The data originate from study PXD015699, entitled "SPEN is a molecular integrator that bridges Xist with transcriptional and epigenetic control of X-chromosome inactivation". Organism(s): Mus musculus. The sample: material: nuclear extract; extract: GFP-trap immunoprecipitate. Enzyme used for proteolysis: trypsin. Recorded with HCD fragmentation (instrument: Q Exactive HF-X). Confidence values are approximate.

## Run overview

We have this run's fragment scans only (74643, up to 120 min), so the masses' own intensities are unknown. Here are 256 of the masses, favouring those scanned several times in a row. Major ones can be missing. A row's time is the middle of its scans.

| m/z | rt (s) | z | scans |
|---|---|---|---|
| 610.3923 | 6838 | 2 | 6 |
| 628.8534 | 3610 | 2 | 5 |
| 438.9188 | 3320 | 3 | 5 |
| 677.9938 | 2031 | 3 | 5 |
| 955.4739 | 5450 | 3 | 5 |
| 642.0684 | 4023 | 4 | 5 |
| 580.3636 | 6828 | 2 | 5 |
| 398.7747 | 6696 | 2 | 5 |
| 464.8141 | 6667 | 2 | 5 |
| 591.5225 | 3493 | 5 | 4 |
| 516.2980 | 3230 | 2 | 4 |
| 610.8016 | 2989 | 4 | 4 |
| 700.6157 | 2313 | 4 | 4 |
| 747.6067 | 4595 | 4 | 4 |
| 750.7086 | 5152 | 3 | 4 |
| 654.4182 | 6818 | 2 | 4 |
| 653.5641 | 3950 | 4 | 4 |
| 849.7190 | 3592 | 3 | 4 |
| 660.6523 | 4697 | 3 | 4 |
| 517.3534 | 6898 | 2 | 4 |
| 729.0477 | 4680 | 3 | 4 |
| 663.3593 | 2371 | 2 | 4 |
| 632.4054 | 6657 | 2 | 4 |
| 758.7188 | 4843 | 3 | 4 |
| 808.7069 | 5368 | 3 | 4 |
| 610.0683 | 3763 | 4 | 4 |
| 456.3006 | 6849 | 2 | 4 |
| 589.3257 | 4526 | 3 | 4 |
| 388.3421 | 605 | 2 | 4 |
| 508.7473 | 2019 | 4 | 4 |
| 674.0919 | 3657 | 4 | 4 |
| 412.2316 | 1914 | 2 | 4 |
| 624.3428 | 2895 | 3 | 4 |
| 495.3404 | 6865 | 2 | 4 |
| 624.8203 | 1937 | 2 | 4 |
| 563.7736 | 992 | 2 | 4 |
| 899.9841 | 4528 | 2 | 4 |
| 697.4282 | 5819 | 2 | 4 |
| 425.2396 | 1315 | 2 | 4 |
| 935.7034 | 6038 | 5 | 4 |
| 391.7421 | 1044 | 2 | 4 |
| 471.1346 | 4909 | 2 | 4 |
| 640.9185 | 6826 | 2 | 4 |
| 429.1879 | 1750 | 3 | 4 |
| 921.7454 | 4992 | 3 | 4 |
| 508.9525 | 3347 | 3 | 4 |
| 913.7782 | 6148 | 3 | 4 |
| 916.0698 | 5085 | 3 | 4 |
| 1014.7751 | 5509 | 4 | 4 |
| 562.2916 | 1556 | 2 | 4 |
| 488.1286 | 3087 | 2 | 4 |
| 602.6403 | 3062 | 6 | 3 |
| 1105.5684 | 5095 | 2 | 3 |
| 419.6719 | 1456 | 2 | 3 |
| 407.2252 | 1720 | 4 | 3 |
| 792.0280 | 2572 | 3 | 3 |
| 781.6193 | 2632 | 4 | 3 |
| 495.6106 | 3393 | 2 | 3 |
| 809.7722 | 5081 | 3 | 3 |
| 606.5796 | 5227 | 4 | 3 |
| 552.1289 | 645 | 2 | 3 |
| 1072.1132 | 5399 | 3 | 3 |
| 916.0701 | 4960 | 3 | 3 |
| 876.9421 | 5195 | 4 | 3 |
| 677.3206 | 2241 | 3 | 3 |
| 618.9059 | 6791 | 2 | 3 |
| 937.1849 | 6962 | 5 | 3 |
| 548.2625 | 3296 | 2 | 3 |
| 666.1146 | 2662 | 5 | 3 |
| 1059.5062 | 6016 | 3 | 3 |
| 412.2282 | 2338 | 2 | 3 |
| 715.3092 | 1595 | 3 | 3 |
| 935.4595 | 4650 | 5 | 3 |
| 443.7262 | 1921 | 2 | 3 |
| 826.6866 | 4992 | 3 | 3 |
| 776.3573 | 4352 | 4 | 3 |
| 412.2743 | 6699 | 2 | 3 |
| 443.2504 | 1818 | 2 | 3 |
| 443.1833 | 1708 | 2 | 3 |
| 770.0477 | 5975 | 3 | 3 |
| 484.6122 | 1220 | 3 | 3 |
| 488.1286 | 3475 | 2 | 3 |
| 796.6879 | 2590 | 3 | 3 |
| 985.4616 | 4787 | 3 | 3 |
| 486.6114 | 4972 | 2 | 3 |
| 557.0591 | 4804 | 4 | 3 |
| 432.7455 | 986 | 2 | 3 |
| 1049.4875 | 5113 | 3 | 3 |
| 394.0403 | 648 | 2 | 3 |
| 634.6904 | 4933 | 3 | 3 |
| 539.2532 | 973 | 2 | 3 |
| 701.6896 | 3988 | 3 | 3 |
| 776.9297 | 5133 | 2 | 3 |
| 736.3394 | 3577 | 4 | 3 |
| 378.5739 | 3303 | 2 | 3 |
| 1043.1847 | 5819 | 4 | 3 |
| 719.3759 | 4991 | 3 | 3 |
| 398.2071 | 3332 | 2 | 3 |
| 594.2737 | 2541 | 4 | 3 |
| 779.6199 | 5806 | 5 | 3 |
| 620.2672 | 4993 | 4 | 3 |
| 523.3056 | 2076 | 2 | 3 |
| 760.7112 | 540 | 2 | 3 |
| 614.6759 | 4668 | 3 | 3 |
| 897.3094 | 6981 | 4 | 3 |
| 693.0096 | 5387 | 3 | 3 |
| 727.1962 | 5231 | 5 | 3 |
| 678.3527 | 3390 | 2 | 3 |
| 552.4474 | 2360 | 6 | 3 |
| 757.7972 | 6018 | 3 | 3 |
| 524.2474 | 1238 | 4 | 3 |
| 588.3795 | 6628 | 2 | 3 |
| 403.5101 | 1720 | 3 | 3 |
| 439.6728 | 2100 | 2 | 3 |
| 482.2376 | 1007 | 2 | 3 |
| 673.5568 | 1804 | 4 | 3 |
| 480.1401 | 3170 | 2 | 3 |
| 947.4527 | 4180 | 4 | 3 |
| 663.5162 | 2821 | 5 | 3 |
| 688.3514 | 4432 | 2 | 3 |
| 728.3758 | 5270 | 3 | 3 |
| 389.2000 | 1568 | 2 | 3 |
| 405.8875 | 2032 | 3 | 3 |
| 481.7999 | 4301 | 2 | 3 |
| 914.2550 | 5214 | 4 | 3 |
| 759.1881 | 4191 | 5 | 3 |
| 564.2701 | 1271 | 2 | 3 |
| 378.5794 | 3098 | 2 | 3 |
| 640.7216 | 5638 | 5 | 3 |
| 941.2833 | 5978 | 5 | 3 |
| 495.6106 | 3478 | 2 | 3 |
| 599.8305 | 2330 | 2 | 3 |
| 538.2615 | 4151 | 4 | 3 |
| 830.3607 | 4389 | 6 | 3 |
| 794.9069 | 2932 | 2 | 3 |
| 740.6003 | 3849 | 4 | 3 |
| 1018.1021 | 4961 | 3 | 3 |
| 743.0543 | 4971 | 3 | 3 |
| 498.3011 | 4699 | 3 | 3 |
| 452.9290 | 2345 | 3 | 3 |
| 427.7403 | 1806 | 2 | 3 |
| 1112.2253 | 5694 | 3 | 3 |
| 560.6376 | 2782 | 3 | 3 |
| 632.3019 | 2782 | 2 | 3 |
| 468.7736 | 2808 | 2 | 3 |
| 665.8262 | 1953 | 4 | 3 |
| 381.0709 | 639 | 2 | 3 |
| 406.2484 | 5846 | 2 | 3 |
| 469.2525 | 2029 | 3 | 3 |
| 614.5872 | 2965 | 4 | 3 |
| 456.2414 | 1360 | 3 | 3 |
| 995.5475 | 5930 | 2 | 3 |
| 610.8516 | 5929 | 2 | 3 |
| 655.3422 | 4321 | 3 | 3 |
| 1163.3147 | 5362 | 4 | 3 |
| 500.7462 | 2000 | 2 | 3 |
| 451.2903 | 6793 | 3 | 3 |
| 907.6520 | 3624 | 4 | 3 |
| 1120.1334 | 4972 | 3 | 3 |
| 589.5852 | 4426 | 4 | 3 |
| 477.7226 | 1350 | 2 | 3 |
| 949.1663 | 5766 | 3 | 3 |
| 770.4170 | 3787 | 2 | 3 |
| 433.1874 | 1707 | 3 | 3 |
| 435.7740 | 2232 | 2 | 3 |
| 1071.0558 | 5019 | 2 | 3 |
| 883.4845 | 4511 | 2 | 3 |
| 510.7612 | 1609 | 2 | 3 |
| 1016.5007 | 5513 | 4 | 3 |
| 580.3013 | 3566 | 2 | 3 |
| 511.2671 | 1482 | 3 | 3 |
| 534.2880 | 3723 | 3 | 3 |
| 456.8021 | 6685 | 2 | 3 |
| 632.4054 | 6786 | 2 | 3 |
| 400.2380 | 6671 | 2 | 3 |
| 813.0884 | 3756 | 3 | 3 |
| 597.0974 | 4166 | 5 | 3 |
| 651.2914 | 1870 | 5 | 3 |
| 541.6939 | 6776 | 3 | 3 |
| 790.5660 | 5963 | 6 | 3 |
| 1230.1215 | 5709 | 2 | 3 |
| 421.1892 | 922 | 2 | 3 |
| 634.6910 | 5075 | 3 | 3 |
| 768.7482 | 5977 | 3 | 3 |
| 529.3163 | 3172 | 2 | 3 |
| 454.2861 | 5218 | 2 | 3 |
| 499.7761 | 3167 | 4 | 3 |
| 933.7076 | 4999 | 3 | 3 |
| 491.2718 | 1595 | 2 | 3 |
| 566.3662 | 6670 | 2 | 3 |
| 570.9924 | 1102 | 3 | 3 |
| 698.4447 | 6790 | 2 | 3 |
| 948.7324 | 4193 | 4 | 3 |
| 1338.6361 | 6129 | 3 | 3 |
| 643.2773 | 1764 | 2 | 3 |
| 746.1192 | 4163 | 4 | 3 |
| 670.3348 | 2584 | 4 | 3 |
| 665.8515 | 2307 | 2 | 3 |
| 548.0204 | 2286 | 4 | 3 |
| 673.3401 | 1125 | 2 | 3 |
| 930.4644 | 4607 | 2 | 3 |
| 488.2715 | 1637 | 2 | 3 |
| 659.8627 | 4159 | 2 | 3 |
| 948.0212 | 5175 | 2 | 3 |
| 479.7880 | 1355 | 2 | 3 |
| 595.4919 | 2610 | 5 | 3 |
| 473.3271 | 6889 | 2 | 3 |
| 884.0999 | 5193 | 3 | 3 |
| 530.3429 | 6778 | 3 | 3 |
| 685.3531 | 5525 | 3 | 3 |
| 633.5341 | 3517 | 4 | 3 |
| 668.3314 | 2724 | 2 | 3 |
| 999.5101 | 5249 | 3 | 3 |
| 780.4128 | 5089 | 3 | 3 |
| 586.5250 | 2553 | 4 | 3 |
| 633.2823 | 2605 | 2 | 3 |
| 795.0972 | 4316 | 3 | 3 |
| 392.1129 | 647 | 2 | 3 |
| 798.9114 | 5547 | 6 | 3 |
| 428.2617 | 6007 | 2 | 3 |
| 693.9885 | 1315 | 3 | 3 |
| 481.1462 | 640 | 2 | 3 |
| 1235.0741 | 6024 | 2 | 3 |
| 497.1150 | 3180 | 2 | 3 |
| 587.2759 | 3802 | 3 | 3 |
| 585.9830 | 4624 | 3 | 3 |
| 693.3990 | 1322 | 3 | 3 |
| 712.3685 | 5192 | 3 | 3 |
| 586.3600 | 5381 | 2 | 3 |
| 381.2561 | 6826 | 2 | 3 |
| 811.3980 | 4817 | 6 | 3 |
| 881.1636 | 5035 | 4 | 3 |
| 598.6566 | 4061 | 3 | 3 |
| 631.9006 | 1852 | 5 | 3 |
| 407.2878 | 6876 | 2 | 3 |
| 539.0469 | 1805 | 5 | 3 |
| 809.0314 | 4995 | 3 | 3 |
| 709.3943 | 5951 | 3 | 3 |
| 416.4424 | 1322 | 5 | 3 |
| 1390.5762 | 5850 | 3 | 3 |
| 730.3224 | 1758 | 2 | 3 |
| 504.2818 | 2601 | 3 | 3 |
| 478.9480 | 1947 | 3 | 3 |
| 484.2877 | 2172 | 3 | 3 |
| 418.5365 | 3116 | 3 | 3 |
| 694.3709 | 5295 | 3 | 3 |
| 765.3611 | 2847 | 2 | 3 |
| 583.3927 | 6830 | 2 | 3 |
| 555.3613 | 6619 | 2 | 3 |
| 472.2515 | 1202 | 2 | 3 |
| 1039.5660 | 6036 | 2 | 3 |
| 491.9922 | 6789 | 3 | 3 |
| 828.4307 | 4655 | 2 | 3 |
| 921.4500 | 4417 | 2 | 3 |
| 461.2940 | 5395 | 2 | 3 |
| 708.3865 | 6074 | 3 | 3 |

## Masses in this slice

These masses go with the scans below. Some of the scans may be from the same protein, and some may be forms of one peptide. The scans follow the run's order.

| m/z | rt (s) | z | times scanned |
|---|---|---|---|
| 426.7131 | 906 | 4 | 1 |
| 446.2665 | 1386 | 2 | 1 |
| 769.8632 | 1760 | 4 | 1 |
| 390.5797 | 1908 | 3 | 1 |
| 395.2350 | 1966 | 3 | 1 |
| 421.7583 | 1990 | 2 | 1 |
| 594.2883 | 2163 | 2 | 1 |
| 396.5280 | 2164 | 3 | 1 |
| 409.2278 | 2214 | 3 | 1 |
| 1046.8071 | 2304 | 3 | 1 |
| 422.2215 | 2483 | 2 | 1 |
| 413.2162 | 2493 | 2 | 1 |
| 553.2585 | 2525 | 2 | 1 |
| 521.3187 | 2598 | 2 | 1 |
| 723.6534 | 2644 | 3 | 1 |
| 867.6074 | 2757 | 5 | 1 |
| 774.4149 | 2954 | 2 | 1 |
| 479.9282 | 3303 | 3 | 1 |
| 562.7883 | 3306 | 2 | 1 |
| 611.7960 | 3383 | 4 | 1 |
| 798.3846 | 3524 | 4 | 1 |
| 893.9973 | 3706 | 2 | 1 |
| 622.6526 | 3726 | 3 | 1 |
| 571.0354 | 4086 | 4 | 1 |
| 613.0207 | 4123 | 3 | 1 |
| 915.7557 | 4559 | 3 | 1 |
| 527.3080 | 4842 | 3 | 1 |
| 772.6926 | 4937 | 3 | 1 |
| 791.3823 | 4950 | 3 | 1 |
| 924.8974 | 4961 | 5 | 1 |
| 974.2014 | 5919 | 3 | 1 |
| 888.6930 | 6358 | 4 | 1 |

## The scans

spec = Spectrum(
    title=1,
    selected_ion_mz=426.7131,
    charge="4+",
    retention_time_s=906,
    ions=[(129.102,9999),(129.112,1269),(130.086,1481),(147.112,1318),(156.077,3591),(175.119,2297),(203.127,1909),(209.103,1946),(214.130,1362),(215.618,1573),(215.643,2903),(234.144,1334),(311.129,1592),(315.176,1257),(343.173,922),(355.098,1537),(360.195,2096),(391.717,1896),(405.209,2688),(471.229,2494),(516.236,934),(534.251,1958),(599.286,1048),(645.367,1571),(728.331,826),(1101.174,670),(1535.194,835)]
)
Fragment ions: no assignments
Best match: unknown

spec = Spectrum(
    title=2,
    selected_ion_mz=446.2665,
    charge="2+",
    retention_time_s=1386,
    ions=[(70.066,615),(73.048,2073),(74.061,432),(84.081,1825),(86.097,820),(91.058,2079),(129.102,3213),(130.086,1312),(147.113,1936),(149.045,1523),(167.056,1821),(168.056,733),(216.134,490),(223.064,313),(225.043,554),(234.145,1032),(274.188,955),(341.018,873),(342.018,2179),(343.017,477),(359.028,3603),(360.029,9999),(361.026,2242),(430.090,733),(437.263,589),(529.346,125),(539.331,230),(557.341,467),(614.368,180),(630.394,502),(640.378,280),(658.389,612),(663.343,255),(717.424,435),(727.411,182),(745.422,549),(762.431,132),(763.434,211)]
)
Fragment ions:
mz,ion
147.113,y1 +K
234.145,y2 +S
763.434,y8
216.134,b2 +KS
658.389,b7
745.422,b8 +S
129.102,y1-18
130.086,y1-17
640.378,b7-18
727.411,b8-18
630.394,a7
717.424,a8
437.263,precursor-18^2
74.061,immonium T
84.081,immonium K-17
Best match: KSKTAAASK, 0.85 / RLSLSTSK, 0.05
Another sequence also explains some of the peaks.

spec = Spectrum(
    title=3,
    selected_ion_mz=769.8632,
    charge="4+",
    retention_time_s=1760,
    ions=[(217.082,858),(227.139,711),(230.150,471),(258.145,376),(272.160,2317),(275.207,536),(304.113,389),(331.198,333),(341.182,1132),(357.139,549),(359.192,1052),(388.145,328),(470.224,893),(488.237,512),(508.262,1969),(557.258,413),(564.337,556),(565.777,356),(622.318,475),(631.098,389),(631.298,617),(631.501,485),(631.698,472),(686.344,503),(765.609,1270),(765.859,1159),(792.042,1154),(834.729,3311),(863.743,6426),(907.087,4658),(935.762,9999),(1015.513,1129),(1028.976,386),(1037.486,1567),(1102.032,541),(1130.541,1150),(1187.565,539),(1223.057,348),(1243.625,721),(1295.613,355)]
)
Fragment ions:
mz,ion
275.207,y2 +KK
564.337,y5 +STT
1015.513,y9
508.262,y9^2
1130.541,y10 +D
565.777,y10^2
1243.625,y11 +L
622.318,y11^2
686.344,y12^2 +Q
1037.486,y19^2
1187.565,y22^2 +GDK
792.042,y22^3
834.729,y24^3 +GA
863.743,y25^3 +S
935.762,y27^3 +SE
272.160,b3 +TGL
359.192,b4 +S
488.237,b5 +E
230.150,y4-18^2
1028.976,y19-17^2
341.182,b4-18
470.224,b5-18
557.258,b6-18
331.198,a4
765.609,precursor-17^4
217.082,internal SE
258.145,internal GLS
304.113,internal SES
765.859,precursor-17^4 13C
Best match: TGLSESGAGDKSQDDSGLQLDHGQESTTKK, 0.90

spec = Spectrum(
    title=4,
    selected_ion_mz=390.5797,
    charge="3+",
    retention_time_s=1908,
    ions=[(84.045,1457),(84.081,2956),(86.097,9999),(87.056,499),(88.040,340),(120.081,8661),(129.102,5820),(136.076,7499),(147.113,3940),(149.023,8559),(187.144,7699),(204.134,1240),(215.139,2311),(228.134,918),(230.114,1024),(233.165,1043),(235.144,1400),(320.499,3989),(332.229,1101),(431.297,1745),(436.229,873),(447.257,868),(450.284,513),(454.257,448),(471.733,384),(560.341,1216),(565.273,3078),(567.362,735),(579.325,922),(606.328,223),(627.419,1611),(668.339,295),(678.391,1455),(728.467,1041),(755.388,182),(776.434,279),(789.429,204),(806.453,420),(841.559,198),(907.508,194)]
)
Fragment ions:
mz,ion
147.113,y1 +K
332.229,y3 +GK
431.297,y4 +V
627.419,y6 +PV
728.467,y7 +T
228.134,b2 +LN
129.102,y1-18
84.081,immonium K-17
86.097,immonium L/I
87.056,immonium N
Best match: LNTITPVVGKK, 0.99
Probably co-isolated: VYTQVEFKR (3+, m/z 390.55): y3 450.284, y4 579.325, y5 678.391, y6 806.453

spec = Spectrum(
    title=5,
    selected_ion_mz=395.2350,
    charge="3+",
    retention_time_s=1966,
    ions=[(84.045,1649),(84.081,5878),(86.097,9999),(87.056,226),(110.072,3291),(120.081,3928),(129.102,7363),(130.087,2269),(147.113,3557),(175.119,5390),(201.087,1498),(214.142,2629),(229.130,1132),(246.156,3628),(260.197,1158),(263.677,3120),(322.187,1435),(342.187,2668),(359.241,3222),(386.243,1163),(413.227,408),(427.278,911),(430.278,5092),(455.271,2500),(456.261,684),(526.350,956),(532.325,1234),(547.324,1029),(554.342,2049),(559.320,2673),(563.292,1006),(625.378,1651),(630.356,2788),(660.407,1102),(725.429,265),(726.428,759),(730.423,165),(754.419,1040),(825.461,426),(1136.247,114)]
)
Fragment ions:
mz,ion
175.119,y1 +R
246.156,y2 +A
359.241,y3 +I
430.278,y4 +A
559.320,y5 +E
630.356,y6 +A
342.187,b3 +ANR
455.271,b4 +I
554.342,b5 +V
625.378,b6 +A
754.419,b7 +E
825.461,b8 +A
229.130,y2-17
427.278,a4
726.428,a7
201.087,internal AE
84.045,immonium E-18
86.097,immonium L/I
87.056,immonium N
Best match: ANRIVAEAIAR, 0.99

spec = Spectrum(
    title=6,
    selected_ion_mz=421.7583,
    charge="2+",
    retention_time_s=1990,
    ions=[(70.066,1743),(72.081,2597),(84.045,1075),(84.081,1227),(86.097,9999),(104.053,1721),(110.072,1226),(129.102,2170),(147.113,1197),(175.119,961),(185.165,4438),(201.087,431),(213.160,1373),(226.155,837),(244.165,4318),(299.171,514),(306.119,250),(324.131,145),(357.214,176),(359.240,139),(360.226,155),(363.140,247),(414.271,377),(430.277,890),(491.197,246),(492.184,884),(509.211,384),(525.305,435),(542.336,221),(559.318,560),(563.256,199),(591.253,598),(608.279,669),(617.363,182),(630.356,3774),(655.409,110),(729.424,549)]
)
Against scan 5, the neutral mass is about 341.18 Da lighter. Recurring here: scan 5's y1, y3, y4, y5 and y6. Moved by the same mass: scan 5's b5 to 213.160 (b2 here).
Fragment ions:
mz,ion
175.119,y1 +R
359.240,y3 +IA
430.277,y4 +A
559.318,y5 +E
630.356,y6 +A
729.424,y7 +V
213.160,b2 +IV
185.165,a2
201.087,internal AE
72.081,immonium V
84.045,immonium E-18
86.097,immonium L/I
Best match: IVAEAIAR, 0.99
Probably co-isolated: QGHGEVLQGIPK (3+, m/z 421.57): y1 147.113, y2 244.165, y4 414.271, b5 509.211, b6 608.279, y6 655.409

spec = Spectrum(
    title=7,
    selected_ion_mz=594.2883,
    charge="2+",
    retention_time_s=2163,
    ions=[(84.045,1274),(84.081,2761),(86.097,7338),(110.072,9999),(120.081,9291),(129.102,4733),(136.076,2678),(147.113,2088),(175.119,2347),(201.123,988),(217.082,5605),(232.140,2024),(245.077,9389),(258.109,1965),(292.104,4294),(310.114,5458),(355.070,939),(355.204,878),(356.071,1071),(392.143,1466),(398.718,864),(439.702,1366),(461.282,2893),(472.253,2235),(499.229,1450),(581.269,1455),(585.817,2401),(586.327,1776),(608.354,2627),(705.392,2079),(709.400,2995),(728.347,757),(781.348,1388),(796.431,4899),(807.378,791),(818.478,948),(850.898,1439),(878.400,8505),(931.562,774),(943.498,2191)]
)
Fragment ions:
mz,ion
147.113,y1 +K
461.282,y4 +GTR
608.354,y5 +F
709.400,y6 +T
355.204,y6^2
796.431,y7 +S
398.718,y7^2
943.498,y8 +F
472.253,y8^2
245.077,b2 +DE
392.143,b3 +F
129.102,y1-18
217.082,a2
84.045,immonium E-18
84.081,immonium K-17
120.081,immonium F
Best match: DEFSTFGTRK, 0.99

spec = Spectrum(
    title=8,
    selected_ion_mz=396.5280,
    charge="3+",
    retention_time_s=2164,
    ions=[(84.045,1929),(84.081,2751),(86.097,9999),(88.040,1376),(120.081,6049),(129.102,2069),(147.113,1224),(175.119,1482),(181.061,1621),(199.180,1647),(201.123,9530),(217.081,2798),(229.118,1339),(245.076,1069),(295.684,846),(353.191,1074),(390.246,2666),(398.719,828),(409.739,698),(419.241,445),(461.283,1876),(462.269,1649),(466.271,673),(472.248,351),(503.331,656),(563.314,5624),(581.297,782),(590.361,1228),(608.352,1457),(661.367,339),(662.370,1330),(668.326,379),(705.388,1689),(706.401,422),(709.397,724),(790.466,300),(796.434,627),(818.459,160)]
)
The same neutral mass as scan 7, at another charge and at about the same time. Shared peaks include scan 7's b2, y1, y4, y5, y6, y7, y7^2 and y8^2.
Fragment ions:
mz,ion
147.113,y1 +K
461.283,y4 +GTR
608.352,y5 +F
709.397,y6 +T
796.434,y7 +S
398.719,y7^2
472.248,y8^2 +F
245.076,b2 +DE
129.102,y1-18
88.040,a1
217.081,a2
84.045,immonium E-18
84.081,immonium K-17
120.081,immonium F
Best match: DEFSTFGTRK, 0.99
Probably co-isolated: QELIDSISRK (3+, m/z 396.89): y3 390.246, y4 503.331, y5 590.361, y6 705.388

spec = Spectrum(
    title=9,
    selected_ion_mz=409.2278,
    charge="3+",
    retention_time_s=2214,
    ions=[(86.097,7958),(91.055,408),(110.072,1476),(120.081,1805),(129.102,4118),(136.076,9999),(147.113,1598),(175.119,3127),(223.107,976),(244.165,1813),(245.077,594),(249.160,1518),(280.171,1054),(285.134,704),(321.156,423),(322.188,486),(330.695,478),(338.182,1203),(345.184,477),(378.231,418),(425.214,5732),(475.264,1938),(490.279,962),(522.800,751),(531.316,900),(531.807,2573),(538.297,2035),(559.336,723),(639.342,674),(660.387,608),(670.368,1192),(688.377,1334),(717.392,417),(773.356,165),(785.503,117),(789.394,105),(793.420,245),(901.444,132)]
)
Fragment ions:
mz,ion
175.119,y1 +R
338.182,y2 +Y
425.214,y3 +S
538.297,y4 +L
639.342,y5 +T
793.420,y7 +GP
475.264,y8^2 +R
531.807,y9^2 +I
490.279,b4
688.377,b6 +PT
321.156,y2-17
522.800,y9-18^2
670.368,b6-18
249.160,a2
660.387,a6
86.097,immonium L/I
136.076,immonium Y
Best match: YIRGPTLSYR, 0.99

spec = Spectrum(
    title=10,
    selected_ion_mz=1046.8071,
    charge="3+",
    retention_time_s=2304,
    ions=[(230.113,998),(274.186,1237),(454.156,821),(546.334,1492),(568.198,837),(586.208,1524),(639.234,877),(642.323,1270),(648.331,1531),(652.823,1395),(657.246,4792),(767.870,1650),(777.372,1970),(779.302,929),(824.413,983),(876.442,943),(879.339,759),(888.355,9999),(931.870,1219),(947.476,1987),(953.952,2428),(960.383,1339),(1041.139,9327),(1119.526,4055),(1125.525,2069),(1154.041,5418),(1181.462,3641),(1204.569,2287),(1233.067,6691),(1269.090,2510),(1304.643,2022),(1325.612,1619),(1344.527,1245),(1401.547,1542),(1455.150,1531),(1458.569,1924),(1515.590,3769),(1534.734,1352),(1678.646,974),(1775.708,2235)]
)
Fragment ions:
mz,ion
274.186,y2 +VR
648.331,y6
777.372,y7 +E
876.442,y8 +V
947.476,y9 +A
1119.526,y11 +GD
1304.643,y13 +GK
652.823,y13^2
1534.734,y15 +TE
767.870,y15^2
824.413,y16^2 +I
953.952,y19^2 +GSD
1125.525,y24^2
1154.041,y25^2 +G
1204.569,y26^2 +T
1233.067,y27^2 +G
1325.612,y29^2 +NA
1455.150,y32^2 +GSD
230.113,b2 +QT
586.208,b6-17
657.246,b7-17
1041.139,precursor-17^3
Best match: QTGSDNAGTGSGAGAGSDITEGKGDAVETGSEVR, 0.90

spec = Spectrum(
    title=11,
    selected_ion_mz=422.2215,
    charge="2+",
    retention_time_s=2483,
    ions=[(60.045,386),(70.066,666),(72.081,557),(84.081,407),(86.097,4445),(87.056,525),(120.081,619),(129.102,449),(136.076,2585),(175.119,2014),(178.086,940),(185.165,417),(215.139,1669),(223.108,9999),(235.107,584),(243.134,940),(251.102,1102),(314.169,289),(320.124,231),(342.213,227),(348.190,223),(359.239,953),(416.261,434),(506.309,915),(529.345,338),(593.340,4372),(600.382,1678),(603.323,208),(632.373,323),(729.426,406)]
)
Fragment ions:
mz,ion
175.119,y1 +R
359.239,y3 +IA
506.309,y4 +F
593.340,y5 +S
251.102,b2 +SY
342.213,y3-17
320.124,b3-18
60.045,a1
223.108,a2
235.107,internal SF
348.190,internal SFI
86.097,immonium L/I
120.081,immonium F
136.076,immonium Y
Best match: SYSFIAR, 0.95
Probably co-isolated: LEALLQR (2+, m/z 421.76): b2 243.134, b3 314.169, y3 416.261, y4 529.345, y5 600.382, y6 729.426

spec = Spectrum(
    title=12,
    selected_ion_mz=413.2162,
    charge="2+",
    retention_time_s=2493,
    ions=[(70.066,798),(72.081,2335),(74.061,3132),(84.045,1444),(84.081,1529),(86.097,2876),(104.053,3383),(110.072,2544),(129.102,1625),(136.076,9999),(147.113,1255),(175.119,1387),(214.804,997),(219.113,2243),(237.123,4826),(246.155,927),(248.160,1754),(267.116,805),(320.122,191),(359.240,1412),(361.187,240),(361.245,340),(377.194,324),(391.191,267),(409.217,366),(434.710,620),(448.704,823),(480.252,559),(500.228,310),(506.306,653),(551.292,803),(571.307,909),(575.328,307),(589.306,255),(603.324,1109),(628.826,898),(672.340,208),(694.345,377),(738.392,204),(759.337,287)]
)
Relative to scan 11, this peptide measures about 18.01 Da lighter. Recurring here: that scan's y1, y3 and y4. Shifted by that mass: that scan's y5 to 575.328.
Fragment ions:
mz,ion
175.119,y1 +R
246.155,y2 +A
359.240,y3 +I
506.306,y4 +F
575.328,y5 +S[Dehydrated]
738.392,y6 +Y
320.122,b3 +SYS[Dehydrated]
361.187,y6-17^2
86.097,immonium L/I
136.076,immonium Y
Best match: SYS[Dehydrated]FIAR, 0.50 / S[Dehydrated]YSFIAR, 0.20 / none of these, 0.30
Positional isomers that this scan does not fully resolve.

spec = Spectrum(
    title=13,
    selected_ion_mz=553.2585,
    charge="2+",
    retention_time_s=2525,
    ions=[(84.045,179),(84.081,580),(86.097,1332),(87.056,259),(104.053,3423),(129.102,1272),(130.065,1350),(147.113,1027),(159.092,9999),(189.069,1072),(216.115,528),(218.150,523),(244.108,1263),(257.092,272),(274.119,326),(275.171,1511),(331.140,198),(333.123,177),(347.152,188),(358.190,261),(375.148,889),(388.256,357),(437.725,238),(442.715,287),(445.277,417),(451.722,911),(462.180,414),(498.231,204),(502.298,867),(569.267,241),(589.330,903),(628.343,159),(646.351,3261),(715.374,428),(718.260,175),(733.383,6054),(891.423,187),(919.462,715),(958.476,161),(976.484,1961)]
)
Fragment ions: no assignments
Best match: no peptide assigned

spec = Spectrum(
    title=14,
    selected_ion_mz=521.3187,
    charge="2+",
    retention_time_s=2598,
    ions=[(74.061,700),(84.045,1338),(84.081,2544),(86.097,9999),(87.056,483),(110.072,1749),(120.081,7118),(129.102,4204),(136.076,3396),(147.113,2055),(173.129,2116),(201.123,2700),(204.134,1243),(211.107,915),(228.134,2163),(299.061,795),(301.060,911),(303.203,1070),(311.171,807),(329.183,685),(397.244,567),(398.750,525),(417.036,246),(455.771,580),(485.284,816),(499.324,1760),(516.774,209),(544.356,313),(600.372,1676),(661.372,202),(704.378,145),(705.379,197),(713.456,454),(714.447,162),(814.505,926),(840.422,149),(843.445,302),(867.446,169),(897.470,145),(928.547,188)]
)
Against scan 4, the neutral mass is about 128.09 Da lighter. The peaks in common include scan 4's b2 and y1. Shifted by that mass: scan 4's y3 to 204.134 (y2 here), y4 to 303.203 (y3 here), y6 to 499.324 (y5 here), y7 to 600.372 (y6 here).
Fragment ions:
mz,ion
147.113,y1 +K
204.134,y2 +G
303.203,y3 +V
499.324,y5 +PV
600.372,y6 +T
713.456,y7 +I
814.505,y8 +T
928.547,y9 +N
228.134,b2 +LN
329.183,b3 +T
129.102,y1-18
398.750,y8-18^2
455.771,y9-18^2
211.107,b2-17
311.171,b3-18
397.244,internal TPVV
74.061,immonium T
84.081,immonium K-17
86.097,immonium L/I
87.056,immonium N
Best match: LNTITPVVGK, 0.99

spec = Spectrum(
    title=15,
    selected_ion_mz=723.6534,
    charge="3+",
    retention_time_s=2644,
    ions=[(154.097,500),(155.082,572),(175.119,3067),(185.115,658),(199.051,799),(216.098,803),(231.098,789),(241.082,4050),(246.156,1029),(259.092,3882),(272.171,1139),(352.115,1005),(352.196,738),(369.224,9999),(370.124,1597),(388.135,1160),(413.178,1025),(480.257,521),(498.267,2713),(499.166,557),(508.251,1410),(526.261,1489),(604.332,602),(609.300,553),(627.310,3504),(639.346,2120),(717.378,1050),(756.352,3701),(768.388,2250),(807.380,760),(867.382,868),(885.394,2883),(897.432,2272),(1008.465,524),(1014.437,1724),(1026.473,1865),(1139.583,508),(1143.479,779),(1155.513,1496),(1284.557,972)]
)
Fragment ions:
mz,ion
175.119,y1 +R
272.171,y2 +P
369.224,y3 +P
185.115,y3^2
498.267,y4 +E
627.310,y5 +E
756.352,y6 +E
885.394,y7 +E
1014.437,y8 +E
1143.479,y9 +E
413.178,b4
526.261,b5 +L
639.346,b6 +L
768.388,b7 +E
897.432,b8 +E
1026.473,b9 +E
1155.513,b10 +E
1284.557,b11 +E
352.196,y3-17
480.257,y4-18
609.300,y5-18
867.382,y7-18
508.251,b5-18
1008.465,b9-18
231.098,internal EE-28
241.082,internal EE-18
259.092,internal EE
370.124,internal EEE-18
388.135,internal EEE
Best match: STHSLLEEEEEEEEEPPR, 0.99

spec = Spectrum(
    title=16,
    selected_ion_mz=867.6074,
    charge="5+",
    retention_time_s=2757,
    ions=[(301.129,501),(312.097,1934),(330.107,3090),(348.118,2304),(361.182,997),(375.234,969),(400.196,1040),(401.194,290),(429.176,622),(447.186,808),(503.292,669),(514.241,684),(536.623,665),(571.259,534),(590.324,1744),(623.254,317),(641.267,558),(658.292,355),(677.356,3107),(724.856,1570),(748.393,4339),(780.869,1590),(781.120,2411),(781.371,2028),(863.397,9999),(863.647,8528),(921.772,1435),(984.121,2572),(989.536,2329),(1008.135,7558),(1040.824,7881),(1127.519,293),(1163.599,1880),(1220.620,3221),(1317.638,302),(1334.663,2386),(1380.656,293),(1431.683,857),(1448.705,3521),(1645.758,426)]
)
Fragment ions: no assignments
Best match: none found
A peptide near this m/z would explain some peaks: VWNNGSSLQASSQLSR (2+, m/z 867.43): y3 375.234, b3 400.196, y4 503.292, b4 514.241, b5 571.259, y5 590.324, b6 658.292, y6 677.356, y7 748.393, y9 989.536, y11 1163.599, y12 1220.620, y13 1334.663, y14 1448.705

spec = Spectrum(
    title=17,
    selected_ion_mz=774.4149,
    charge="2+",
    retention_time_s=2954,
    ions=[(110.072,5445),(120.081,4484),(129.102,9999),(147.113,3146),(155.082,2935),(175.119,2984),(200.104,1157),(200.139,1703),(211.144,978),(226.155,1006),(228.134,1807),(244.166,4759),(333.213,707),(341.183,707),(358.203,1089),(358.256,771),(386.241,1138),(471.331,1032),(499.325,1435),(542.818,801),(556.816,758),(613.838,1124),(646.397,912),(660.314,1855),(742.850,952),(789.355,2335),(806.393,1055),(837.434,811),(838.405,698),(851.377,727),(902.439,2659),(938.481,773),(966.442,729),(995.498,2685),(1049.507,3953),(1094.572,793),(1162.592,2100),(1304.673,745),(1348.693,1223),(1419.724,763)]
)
Fragment ions:
mz,ion
147.113,y1 +K
244.166,y2 +P
660.314,y6
789.355,y7 +E
902.439,y8 +I
1049.507,y9 +F
1162.592,y10 +L
1348.693,y12 +SV
1419.724,y13 +A
200.139,b2 +KA
386.241,b4 +SV
499.325,b5 +L
646.397,b6 +F
1304.673,b12
129.102,y1-18
226.155,y2-18
341.183,y3-17
471.331,a5
120.081,immonium F
Best match: KASVLFIEGNMNPK, 0.99

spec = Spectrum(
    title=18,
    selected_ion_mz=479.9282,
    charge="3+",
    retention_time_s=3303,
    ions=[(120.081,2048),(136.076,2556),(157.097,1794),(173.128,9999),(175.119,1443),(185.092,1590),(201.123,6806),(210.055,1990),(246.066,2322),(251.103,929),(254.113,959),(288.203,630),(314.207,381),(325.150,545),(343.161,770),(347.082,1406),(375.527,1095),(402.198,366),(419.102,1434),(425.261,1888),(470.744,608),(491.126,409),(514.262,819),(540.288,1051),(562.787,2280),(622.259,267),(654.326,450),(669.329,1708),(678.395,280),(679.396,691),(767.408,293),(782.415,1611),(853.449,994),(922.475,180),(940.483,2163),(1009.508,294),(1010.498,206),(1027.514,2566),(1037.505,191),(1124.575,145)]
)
Fragment ions:
mz,ion
175.119,y1 +R
288.203,y2 +L
425.261,y3 +H
540.288,y4 +D
669.329,y5 +E
782.415,y6 +L
853.449,y7 +A
940.483,y8 +S
470.744,y8^2
1027.514,y9 +S
514.262,y9^2
1124.575,y10 +P
562.787,y10^2
375.527,y10^3
201.123,b2 +SL
314.207,b3 +L
922.475,y8-18
1009.508,y9-18
1010.498,y9-17
173.128,a2
157.097,internal PS-28
185.092,internal PS
343.161,internal PSSA
Best match: SLLPSSALEDHLR, 0.99

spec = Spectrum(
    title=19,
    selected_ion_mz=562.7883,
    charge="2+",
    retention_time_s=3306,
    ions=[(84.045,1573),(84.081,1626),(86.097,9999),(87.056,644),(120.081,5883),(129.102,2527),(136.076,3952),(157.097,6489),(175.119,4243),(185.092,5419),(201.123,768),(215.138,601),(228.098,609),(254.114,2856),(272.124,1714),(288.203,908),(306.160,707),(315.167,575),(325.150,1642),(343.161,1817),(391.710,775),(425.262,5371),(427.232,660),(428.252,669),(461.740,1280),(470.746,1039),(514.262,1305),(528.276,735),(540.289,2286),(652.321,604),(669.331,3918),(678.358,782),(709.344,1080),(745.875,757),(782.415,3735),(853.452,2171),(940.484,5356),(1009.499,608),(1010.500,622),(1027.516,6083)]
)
Relative to scan 18, this peptide measures about 313.20 Da lighter. Shared peaks include scan 18's y4, y5, y6, y7, y8, y8^2, y9 and y9^2.
Fragment ions:
mz,ion
175.119,y1 +R
288.203,y2 +L
425.262,y3 +H
540.289,y4 +D
669.331,y5 +E
782.415,y6 +L
391.710,y6^2
853.452,y7 +A
427.232,y7^2
940.484,y8 +S
470.746,y8^2
1027.516,y9 +S
514.262,y9^2
185.092,b2 +PS
272.124,b3 +S
343.161,b4 +A
461.740,y8-18^2
1009.499,y9-18
254.114,b3-18
325.150,b4-18
157.097,a2
315.167,a4
84.045,immonium E-18
86.097,immonium L/I
1010.500,y9-18 13C
Best match: PSSALEDHLR, 0.99

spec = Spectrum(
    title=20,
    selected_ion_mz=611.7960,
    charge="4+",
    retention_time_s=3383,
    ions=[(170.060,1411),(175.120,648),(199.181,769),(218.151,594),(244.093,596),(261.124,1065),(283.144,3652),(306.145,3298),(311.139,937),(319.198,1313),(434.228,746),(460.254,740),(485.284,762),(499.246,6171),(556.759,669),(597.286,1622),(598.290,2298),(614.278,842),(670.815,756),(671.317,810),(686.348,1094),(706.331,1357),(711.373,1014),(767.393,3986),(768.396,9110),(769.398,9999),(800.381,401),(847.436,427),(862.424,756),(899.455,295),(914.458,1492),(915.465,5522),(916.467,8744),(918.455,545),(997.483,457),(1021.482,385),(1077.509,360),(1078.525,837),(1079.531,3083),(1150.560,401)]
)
Fragment ions:
mz,ion
175.120,y1 +R
997.483,y7
499.246,y7^2
556.759,y8^2 +D
614.278,y9^2 +D
670.815,y10^2 +L
706.331,y11^2 +A
862.424,y15^2
671.317,y10^2 13C
Best match: WDQYKGVGVALDDPYENYRR, 0.90
Probably co-isolated: AAYFGIYDTAK (2+, m/z 610.30): y2 218.151, b3 306.145, y3 319.198, y4 434.228, y5 597.286, y7 767.393, y8 914.458

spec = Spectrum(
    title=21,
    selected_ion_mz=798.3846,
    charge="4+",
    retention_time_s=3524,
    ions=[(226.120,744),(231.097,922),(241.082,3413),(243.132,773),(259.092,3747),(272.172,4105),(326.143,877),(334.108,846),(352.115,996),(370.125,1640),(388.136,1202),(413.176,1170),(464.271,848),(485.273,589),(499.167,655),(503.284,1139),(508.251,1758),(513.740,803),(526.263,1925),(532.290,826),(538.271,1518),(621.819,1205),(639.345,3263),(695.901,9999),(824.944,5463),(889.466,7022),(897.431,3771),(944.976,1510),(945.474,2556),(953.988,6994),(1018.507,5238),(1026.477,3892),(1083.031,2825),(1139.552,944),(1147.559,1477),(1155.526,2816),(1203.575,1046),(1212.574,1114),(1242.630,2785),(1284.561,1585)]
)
Compared with scan 15, this peptide measures about 1021.57 Da heavier. The peaks in common include that scan's b4, b5, b6, b8, b9, b10, b11 and y2. Shifted by that mass, divided by the ion's charge: that scan's y3^2 to 695.901 (y11^2 here).
Fragment ions:
mz,ion
272.172,y2 +PR
538.271,y4 +HE
695.901,y11^2
464.271,y11^3
824.944,y13^2 +EE
889.466,y14^2 +E
953.988,y15^2 +E
1018.507,y16^2 +E
1083.031,y17^2 +E
1147.559,y18^2 +E
326.143,b3 +STH
413.176,b4 +S
526.263,b5 +L
639.345,b6 +L
897.431,b8 +EE
1026.477,b9 +E
513.740,b9^2
1155.526,b10 +E
1284.561,b11 +E
944.976,y15-18^2
945.474,y15-17^2
508.251,b5-18
231.097,internal EE-28
241.082,internal EE-18
243.132,internal LE
259.092,internal EE
370.125,internal EEE-18
388.136,internal EEE
Best match: STHSLLEEEEEEEEEPPRILLYHEPR, 0.99

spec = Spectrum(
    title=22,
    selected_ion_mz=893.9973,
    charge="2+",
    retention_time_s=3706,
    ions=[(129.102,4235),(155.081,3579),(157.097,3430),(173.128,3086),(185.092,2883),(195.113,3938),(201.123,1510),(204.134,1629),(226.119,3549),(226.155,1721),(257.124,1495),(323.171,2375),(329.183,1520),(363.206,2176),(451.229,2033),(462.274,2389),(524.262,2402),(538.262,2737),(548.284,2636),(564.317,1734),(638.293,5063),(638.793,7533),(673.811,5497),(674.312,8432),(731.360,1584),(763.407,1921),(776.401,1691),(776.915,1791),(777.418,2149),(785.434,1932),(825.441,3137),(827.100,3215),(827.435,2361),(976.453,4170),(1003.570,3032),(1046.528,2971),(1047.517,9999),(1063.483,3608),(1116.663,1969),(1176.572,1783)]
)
Fragment ions:
mz,ion
204.134,y2 +GK
1003.570,y9
1116.663,y10 +L
201.123,b2 +SI
329.183,b3 +Q
129.102,y1-18
173.128,a2
Best match: SIQQDVLGTRFPQLGK, 0.90

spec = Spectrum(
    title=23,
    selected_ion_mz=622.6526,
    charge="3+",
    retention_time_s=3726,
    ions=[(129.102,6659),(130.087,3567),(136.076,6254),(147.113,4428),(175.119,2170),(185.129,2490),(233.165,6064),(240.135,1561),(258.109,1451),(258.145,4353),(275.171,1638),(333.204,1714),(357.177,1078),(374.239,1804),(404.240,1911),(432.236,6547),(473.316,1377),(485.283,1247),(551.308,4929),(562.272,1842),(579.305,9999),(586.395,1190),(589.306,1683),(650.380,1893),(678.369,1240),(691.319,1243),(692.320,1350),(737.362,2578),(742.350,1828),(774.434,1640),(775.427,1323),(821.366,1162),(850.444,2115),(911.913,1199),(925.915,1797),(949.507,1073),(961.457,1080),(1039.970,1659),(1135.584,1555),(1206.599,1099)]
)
Fragment ions:
mz,ion
147.113,y1 +K
737.362,y6
850.444,y7 +L
949.507,y8 +V
1135.584,y10 +GE
1206.599,y11 +A
185.129,b2 +LA
589.306,b5 +EQF
129.102,y1-18
130.087,y1-17
258.109,internal AGE
357.177,internal AGEV
Best match: LAEQFAAGEVLTDMSRK, 0.99

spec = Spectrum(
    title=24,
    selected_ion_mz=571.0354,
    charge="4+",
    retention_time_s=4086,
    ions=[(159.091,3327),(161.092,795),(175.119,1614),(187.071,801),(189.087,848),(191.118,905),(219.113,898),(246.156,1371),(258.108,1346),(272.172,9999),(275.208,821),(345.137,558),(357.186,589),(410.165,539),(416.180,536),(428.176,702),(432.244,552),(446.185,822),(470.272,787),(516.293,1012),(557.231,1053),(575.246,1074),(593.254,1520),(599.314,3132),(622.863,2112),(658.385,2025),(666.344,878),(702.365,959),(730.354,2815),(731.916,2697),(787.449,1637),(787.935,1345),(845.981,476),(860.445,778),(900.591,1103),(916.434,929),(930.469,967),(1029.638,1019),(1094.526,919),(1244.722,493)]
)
Fragment ions:
mz,ion
175.119,y1 +R
272.172,y2 +P
930.469,y8
357.186,b3 +RAE
470.272,b4 +L
599.314,b5 +E
730.354,b6 +M
916.434,b7 +W
702.365,a6
191.118,internal FA-28
219.113,internal FA
159.091,immonium W
Best match: RAELEMWLQGHPEFAVDPR, 0.90

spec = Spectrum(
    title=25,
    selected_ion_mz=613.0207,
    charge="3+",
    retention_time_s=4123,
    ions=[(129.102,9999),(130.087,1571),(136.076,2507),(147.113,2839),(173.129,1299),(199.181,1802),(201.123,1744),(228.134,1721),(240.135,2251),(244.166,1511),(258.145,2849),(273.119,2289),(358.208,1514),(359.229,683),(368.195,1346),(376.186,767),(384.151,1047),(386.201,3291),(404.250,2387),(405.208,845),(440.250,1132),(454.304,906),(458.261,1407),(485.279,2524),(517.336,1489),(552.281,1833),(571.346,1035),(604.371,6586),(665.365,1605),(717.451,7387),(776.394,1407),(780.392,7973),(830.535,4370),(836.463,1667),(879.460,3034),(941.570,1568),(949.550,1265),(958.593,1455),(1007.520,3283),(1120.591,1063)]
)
Fragment ions:
mz,ion
147.113,y1 +K
404.250,y3 +KE
517.336,y4 +L
604.371,y5 +S
717.451,y6 +L
359.229,y6^2
830.535,y7 +I
958.593,y8 +Q
258.145,b2 +KE
552.281,b4 +FF
665.365,b5 +L
780.392,b6 +D
879.460,b7 +V
1007.520,b8 +Q
129.102,y1-18
130.087,y1-17
941.570,y8-17
240.135,b2-18
173.129,internal LS-28
201.123,internal LS
228.134,internal VQ
376.186,internal FLD
454.304,internal VQIL
458.261,internal SLKE
Best match: KEFFLDVQILSLKEK, 0.99

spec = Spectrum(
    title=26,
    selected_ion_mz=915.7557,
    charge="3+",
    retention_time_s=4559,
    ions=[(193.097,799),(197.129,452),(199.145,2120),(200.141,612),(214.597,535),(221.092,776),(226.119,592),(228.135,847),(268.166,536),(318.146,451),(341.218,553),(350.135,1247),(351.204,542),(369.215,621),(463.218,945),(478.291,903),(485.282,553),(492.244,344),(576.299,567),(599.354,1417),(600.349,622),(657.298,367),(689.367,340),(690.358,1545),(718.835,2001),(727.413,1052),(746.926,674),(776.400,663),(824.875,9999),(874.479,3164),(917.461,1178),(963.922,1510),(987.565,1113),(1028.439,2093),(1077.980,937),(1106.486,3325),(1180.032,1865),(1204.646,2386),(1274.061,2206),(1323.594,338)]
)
Fragment ions:
mz,ion
478.291,y3 +RFR
718.835,y10^2
824.875,y12^2 +PD
963.922,y14^2 +YD
1028.439,y15^2 +E
1077.980,y16^2 +V
1106.486,y17^2 +G
1180.032,y18^2 +F
1274.061,y20^2 +ST
1323.594,y21^2 +V
199.145,b2 +VV
268.166,b3-18
369.215,b4-18
Best match: VVSTFGVEYDPDNMQFHWDRFR, 0.90

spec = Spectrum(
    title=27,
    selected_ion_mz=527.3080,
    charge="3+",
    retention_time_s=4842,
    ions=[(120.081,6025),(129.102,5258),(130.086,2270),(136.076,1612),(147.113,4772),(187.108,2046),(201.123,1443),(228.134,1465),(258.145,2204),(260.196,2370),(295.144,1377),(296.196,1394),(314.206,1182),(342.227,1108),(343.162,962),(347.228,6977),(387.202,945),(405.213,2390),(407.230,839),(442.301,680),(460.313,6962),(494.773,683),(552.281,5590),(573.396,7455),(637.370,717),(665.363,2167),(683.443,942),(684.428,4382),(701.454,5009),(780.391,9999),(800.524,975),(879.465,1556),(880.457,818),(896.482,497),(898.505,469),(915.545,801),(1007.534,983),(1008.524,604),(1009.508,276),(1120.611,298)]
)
Relative to scan 25, the neutral mass is about 257.14 Da lighter. The peaks in common include that scan's b2, b4, b5, b6, b7 and y1. Moved by the same mass: scan 25's y4 to 260.196 (y2 here), y5 to 347.228 (y3 here), y6 to 460.313 (y4 here), y7 to 573.396 (y5 here), y8 to 701.454 (y6 here).
Fragment ions:
mz,ion
147.113,y1 +K
260.196,y2 +L
347.228,y3 +S
460.313,y4 +L
573.396,y5 +I
701.454,y6 +Q
800.524,y7 +V
915.545,y8 +D
258.145,b2 +KE
405.213,b3 +F
552.281,b4 +F
665.363,b5 +L
780.391,b6 +D
879.465,b7 +V
1120.611,b9 +QI
129.102,y1-18
130.086,y1-17
442.301,y4-18
683.443,y6-18
684.428,y6-17
342.227,y6-18^2
387.202,b3-18
637.370,a5
201.123,internal LS
228.134,internal VQ
295.144,internal FF
296.196,internal ILS-18
314.206,internal ILS
343.162,internal DVQ
120.081,immonium F
Best match: KEFFLDVQILSLK, 0.99

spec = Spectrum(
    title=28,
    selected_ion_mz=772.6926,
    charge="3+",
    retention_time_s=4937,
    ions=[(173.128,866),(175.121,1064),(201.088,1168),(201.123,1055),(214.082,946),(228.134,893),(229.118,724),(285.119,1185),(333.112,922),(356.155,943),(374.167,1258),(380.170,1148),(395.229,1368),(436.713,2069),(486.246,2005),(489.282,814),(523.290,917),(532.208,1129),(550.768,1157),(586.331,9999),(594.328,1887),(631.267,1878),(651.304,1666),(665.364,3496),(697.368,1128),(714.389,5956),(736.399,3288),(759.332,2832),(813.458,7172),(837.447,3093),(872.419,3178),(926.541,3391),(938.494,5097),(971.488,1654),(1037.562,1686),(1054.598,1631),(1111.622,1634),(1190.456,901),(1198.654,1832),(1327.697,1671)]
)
Fragment ions:
mz,ion
395.229,y3 +FTK
523.290,y4 +Q
594.328,y5 +A
665.364,y6 +A
736.399,y7 +A
837.447,y8 +T
938.494,y9 +T
1037.562,y10 +V
374.167,b5
214.082,b3-18
285.119,b4-18
356.155,b5-18
1190.456,b13-18
Best match: SGSAASMAEEEASAVTTAAAQFTK, 0.90

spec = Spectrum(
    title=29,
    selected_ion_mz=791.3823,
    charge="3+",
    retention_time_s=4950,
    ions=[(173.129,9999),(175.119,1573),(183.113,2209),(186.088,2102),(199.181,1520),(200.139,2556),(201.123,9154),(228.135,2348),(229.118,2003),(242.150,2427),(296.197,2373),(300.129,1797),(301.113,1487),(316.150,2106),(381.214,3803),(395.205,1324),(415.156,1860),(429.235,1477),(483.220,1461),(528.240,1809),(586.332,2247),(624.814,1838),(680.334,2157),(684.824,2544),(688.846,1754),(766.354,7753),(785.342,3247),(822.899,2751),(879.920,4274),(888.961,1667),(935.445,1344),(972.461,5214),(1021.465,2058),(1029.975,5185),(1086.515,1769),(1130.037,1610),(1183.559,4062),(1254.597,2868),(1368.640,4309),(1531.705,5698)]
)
Fragment ions: no assignments
Best match: none found

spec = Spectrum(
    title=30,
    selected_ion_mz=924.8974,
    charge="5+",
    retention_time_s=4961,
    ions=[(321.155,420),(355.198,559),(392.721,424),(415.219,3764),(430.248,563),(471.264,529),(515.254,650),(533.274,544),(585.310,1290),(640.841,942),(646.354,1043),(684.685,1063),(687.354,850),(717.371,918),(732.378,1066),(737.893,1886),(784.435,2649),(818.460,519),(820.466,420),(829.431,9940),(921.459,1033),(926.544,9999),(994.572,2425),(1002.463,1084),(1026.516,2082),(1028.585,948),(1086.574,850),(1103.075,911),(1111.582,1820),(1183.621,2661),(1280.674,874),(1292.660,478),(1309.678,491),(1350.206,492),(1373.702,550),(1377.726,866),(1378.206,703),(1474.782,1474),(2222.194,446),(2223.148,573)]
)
Fragment ions: no assignments
Best match: not identified
A peptide near this m/z would explain some peaks: AVPIPPHPIYIPPSMMEHTLPPPPSGLPFNAQPR (4+, m/z 924.74): y4 471.264, y5 585.310, y6 732.378, y7 829.431, y10 1086.574, y11 1183.621, y12 1280.674, y13 1377.726, y14 1474.782

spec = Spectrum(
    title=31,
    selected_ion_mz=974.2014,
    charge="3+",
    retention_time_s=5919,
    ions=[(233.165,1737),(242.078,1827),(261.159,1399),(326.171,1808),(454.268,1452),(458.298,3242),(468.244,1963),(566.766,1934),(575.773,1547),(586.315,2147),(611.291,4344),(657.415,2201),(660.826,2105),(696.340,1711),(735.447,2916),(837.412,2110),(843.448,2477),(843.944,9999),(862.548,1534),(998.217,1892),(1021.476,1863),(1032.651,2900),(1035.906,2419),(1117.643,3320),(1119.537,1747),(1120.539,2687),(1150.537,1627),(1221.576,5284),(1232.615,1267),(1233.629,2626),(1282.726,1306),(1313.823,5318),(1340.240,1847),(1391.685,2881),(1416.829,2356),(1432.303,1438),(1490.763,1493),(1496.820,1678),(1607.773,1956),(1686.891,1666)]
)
Fragment ions:
mz,ion
458.298,y4
862.548,y7 +YLK
1032.651,y9 +GL
1313.823,y12 +PAL
657.415,y12^2
1416.829,y13 +C
837.412,b8
1150.537,b11 +PSE
575.773,b11^2
1221.576,b12 +A
611.291,b12^2
660.826,b13^2 +V
1391.685,b14 +A
696.340,b14^2
1607.773,b16 +LC
468.244,b5-18
566.766,b11-18^2
Best match: [Acetyl]-SAATIVHDPSEAVALCPALGLYLKPITK, 0.90

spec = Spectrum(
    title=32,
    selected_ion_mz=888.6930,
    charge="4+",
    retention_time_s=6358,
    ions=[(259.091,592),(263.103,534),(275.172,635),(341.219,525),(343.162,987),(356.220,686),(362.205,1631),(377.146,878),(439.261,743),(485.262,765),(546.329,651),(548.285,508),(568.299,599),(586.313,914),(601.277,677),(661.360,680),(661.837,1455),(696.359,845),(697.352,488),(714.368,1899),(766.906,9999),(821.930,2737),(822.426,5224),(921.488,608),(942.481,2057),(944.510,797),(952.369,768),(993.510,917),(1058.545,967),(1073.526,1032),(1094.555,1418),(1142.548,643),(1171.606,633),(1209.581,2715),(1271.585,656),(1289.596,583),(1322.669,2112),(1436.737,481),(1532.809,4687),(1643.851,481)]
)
Fragment ions:
mz,ion
275.172,y3 +AGK
362.205,y4 +S
546.329,y6 +AI
661.360,y7 +D
993.510,y10 +CTK
1094.555,y11 +T
1209.581,y12 +D
1322.669,y13 +I
661.837,y13^2
1532.809,y15 +PI
766.906,y15^2
1058.545,y20^2
356.220,b3 +LLE
485.262,b4 +E
586.313,b5 +T
714.368,b6 +Q
942.481,b8 +LD
1073.526,b9 +M
1289.596,b11 +SE
1643.851,y16-17
821.930,y16-18^2
822.426,y16-17^2
568.299,b5-18
696.359,b6-18
1142.548,b10-18
1271.585,b11-18
263.103,internal FD
341.219,internal NLL
343.162,internal DNL
377.146,internal FDN
Best match: LLEETQLDMSEFDNLLQPIIDTCTKDAISAGK, 0.99

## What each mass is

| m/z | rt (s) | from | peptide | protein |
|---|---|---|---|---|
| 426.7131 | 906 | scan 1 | unknown | - |
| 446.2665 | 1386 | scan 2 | KSKTAAASK | Chd8 |
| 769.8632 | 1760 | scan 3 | TGLSESGAGDKSQDDSGLQLDHGQESTTKK | Pwwp3a |
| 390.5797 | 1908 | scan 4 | LNTITPVVGKK | Chd8 |
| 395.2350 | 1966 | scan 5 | ANRIVAEAIAR | Chd8 |
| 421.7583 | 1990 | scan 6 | IVAEAIAR | Chd8 |
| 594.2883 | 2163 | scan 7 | DEFSTFGTRK | Cherp |
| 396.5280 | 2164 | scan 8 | DEFSTFGTRK | Cherp |
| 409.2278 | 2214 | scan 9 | YIRGPTLSYR | Pwwp3a |
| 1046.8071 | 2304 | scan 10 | QTGSDNAGTGSGAGAGSDITEGKGDAVETGSEVR | Akap17a |
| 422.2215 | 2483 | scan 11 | SYSFIAR | Cherp |
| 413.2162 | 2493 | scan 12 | SYS[Dehydrated]FIAR (uncertain) | Cherp, if the peptide is right |
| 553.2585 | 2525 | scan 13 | unknown | - |
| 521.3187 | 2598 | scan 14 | LNTITPVVGK | Chd8 |
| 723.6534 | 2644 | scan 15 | STHSLLEEEEEEEEEPPR | Pwwp3a |
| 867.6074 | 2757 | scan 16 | unknown | - |
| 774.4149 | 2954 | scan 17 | KASVLFIEGNMNPK | Pwwp3a |
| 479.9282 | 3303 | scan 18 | SLLPSSALEDHLR | Pwwp3a |
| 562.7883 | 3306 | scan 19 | PSSALEDHLR | Pwwp3a |
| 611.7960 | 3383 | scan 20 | WDQYKGVGVALDDPYENYRR | Cherp |
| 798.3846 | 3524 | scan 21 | STHSLLEEEEEEEEEPPRILLYHEPR | Pwwp3a |
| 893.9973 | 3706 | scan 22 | SIQQDVLGTRFPQLGK | Pwwp3a |
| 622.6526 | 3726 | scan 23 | LAEQFAAGEVLTDMSRK | Vrk1 |
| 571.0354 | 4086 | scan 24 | RAELEMWLQGHPEFAVDPR | Chd8 |
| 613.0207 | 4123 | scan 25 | KEFFLDVQILSLKEK | Pwwp3a |
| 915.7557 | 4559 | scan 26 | VVSTFGVEYDPDNMQFHWDRFR | Chd8 |
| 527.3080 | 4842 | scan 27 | KEFFLDVQILSLK | Pwwp3a |
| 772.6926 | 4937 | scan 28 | SGSAASMAEEEASAVTTAAAQFTK | Chd8 |
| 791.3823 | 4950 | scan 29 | unknown | - |
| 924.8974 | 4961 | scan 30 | unknown | - |
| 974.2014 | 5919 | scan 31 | [Acetyl]-SAATIVHDPSEAVALCPALGLYLKPITK | Akap17a |
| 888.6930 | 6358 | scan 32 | LLEETQLDMSEFDNLLQPIIDTCTKDAISAGK | Cherp |

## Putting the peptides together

- Scans 2, 4, 5, 6, 14, 24, 26 and 28: 8 peptides of Chromodomain-helicase-DNA-binding protein 8 (Chd8, Q09XV5). These scans cover residues 463-473, 520-528, 535-545, 1811-1832, 2220-2243 and 2336-2354 of its 2582 residues.
- Scans 3, 9, 15, 17, 18, 19, 21, 22, 25 and 27: 10 peptides of PWWP domain-containing DNA repair factor 3A (Pwwp3a, Q6DID5). These scans cover residues 34-48, 163-175, 182-211, 354-379, 410-423, 495-510 and 655-664 of its 682 residues.
- Scans 7, 8, 11, 20 and 32: 4 peptides of Calcium homeostasis endoplasmic reticulum protein (Cherp, Q8CGZ0). These scans cover residues 146-177, 889-908, 911-917 and 922-931 of its 936 residues. Scan 12 may belong here too.
- Scans 10 and 31: 2 peptides of A-kinase anchoring protein 17A (Akap17a, A0AAA9WW07). These scans cover residues 2-29 and 581-614 of its 717 residues.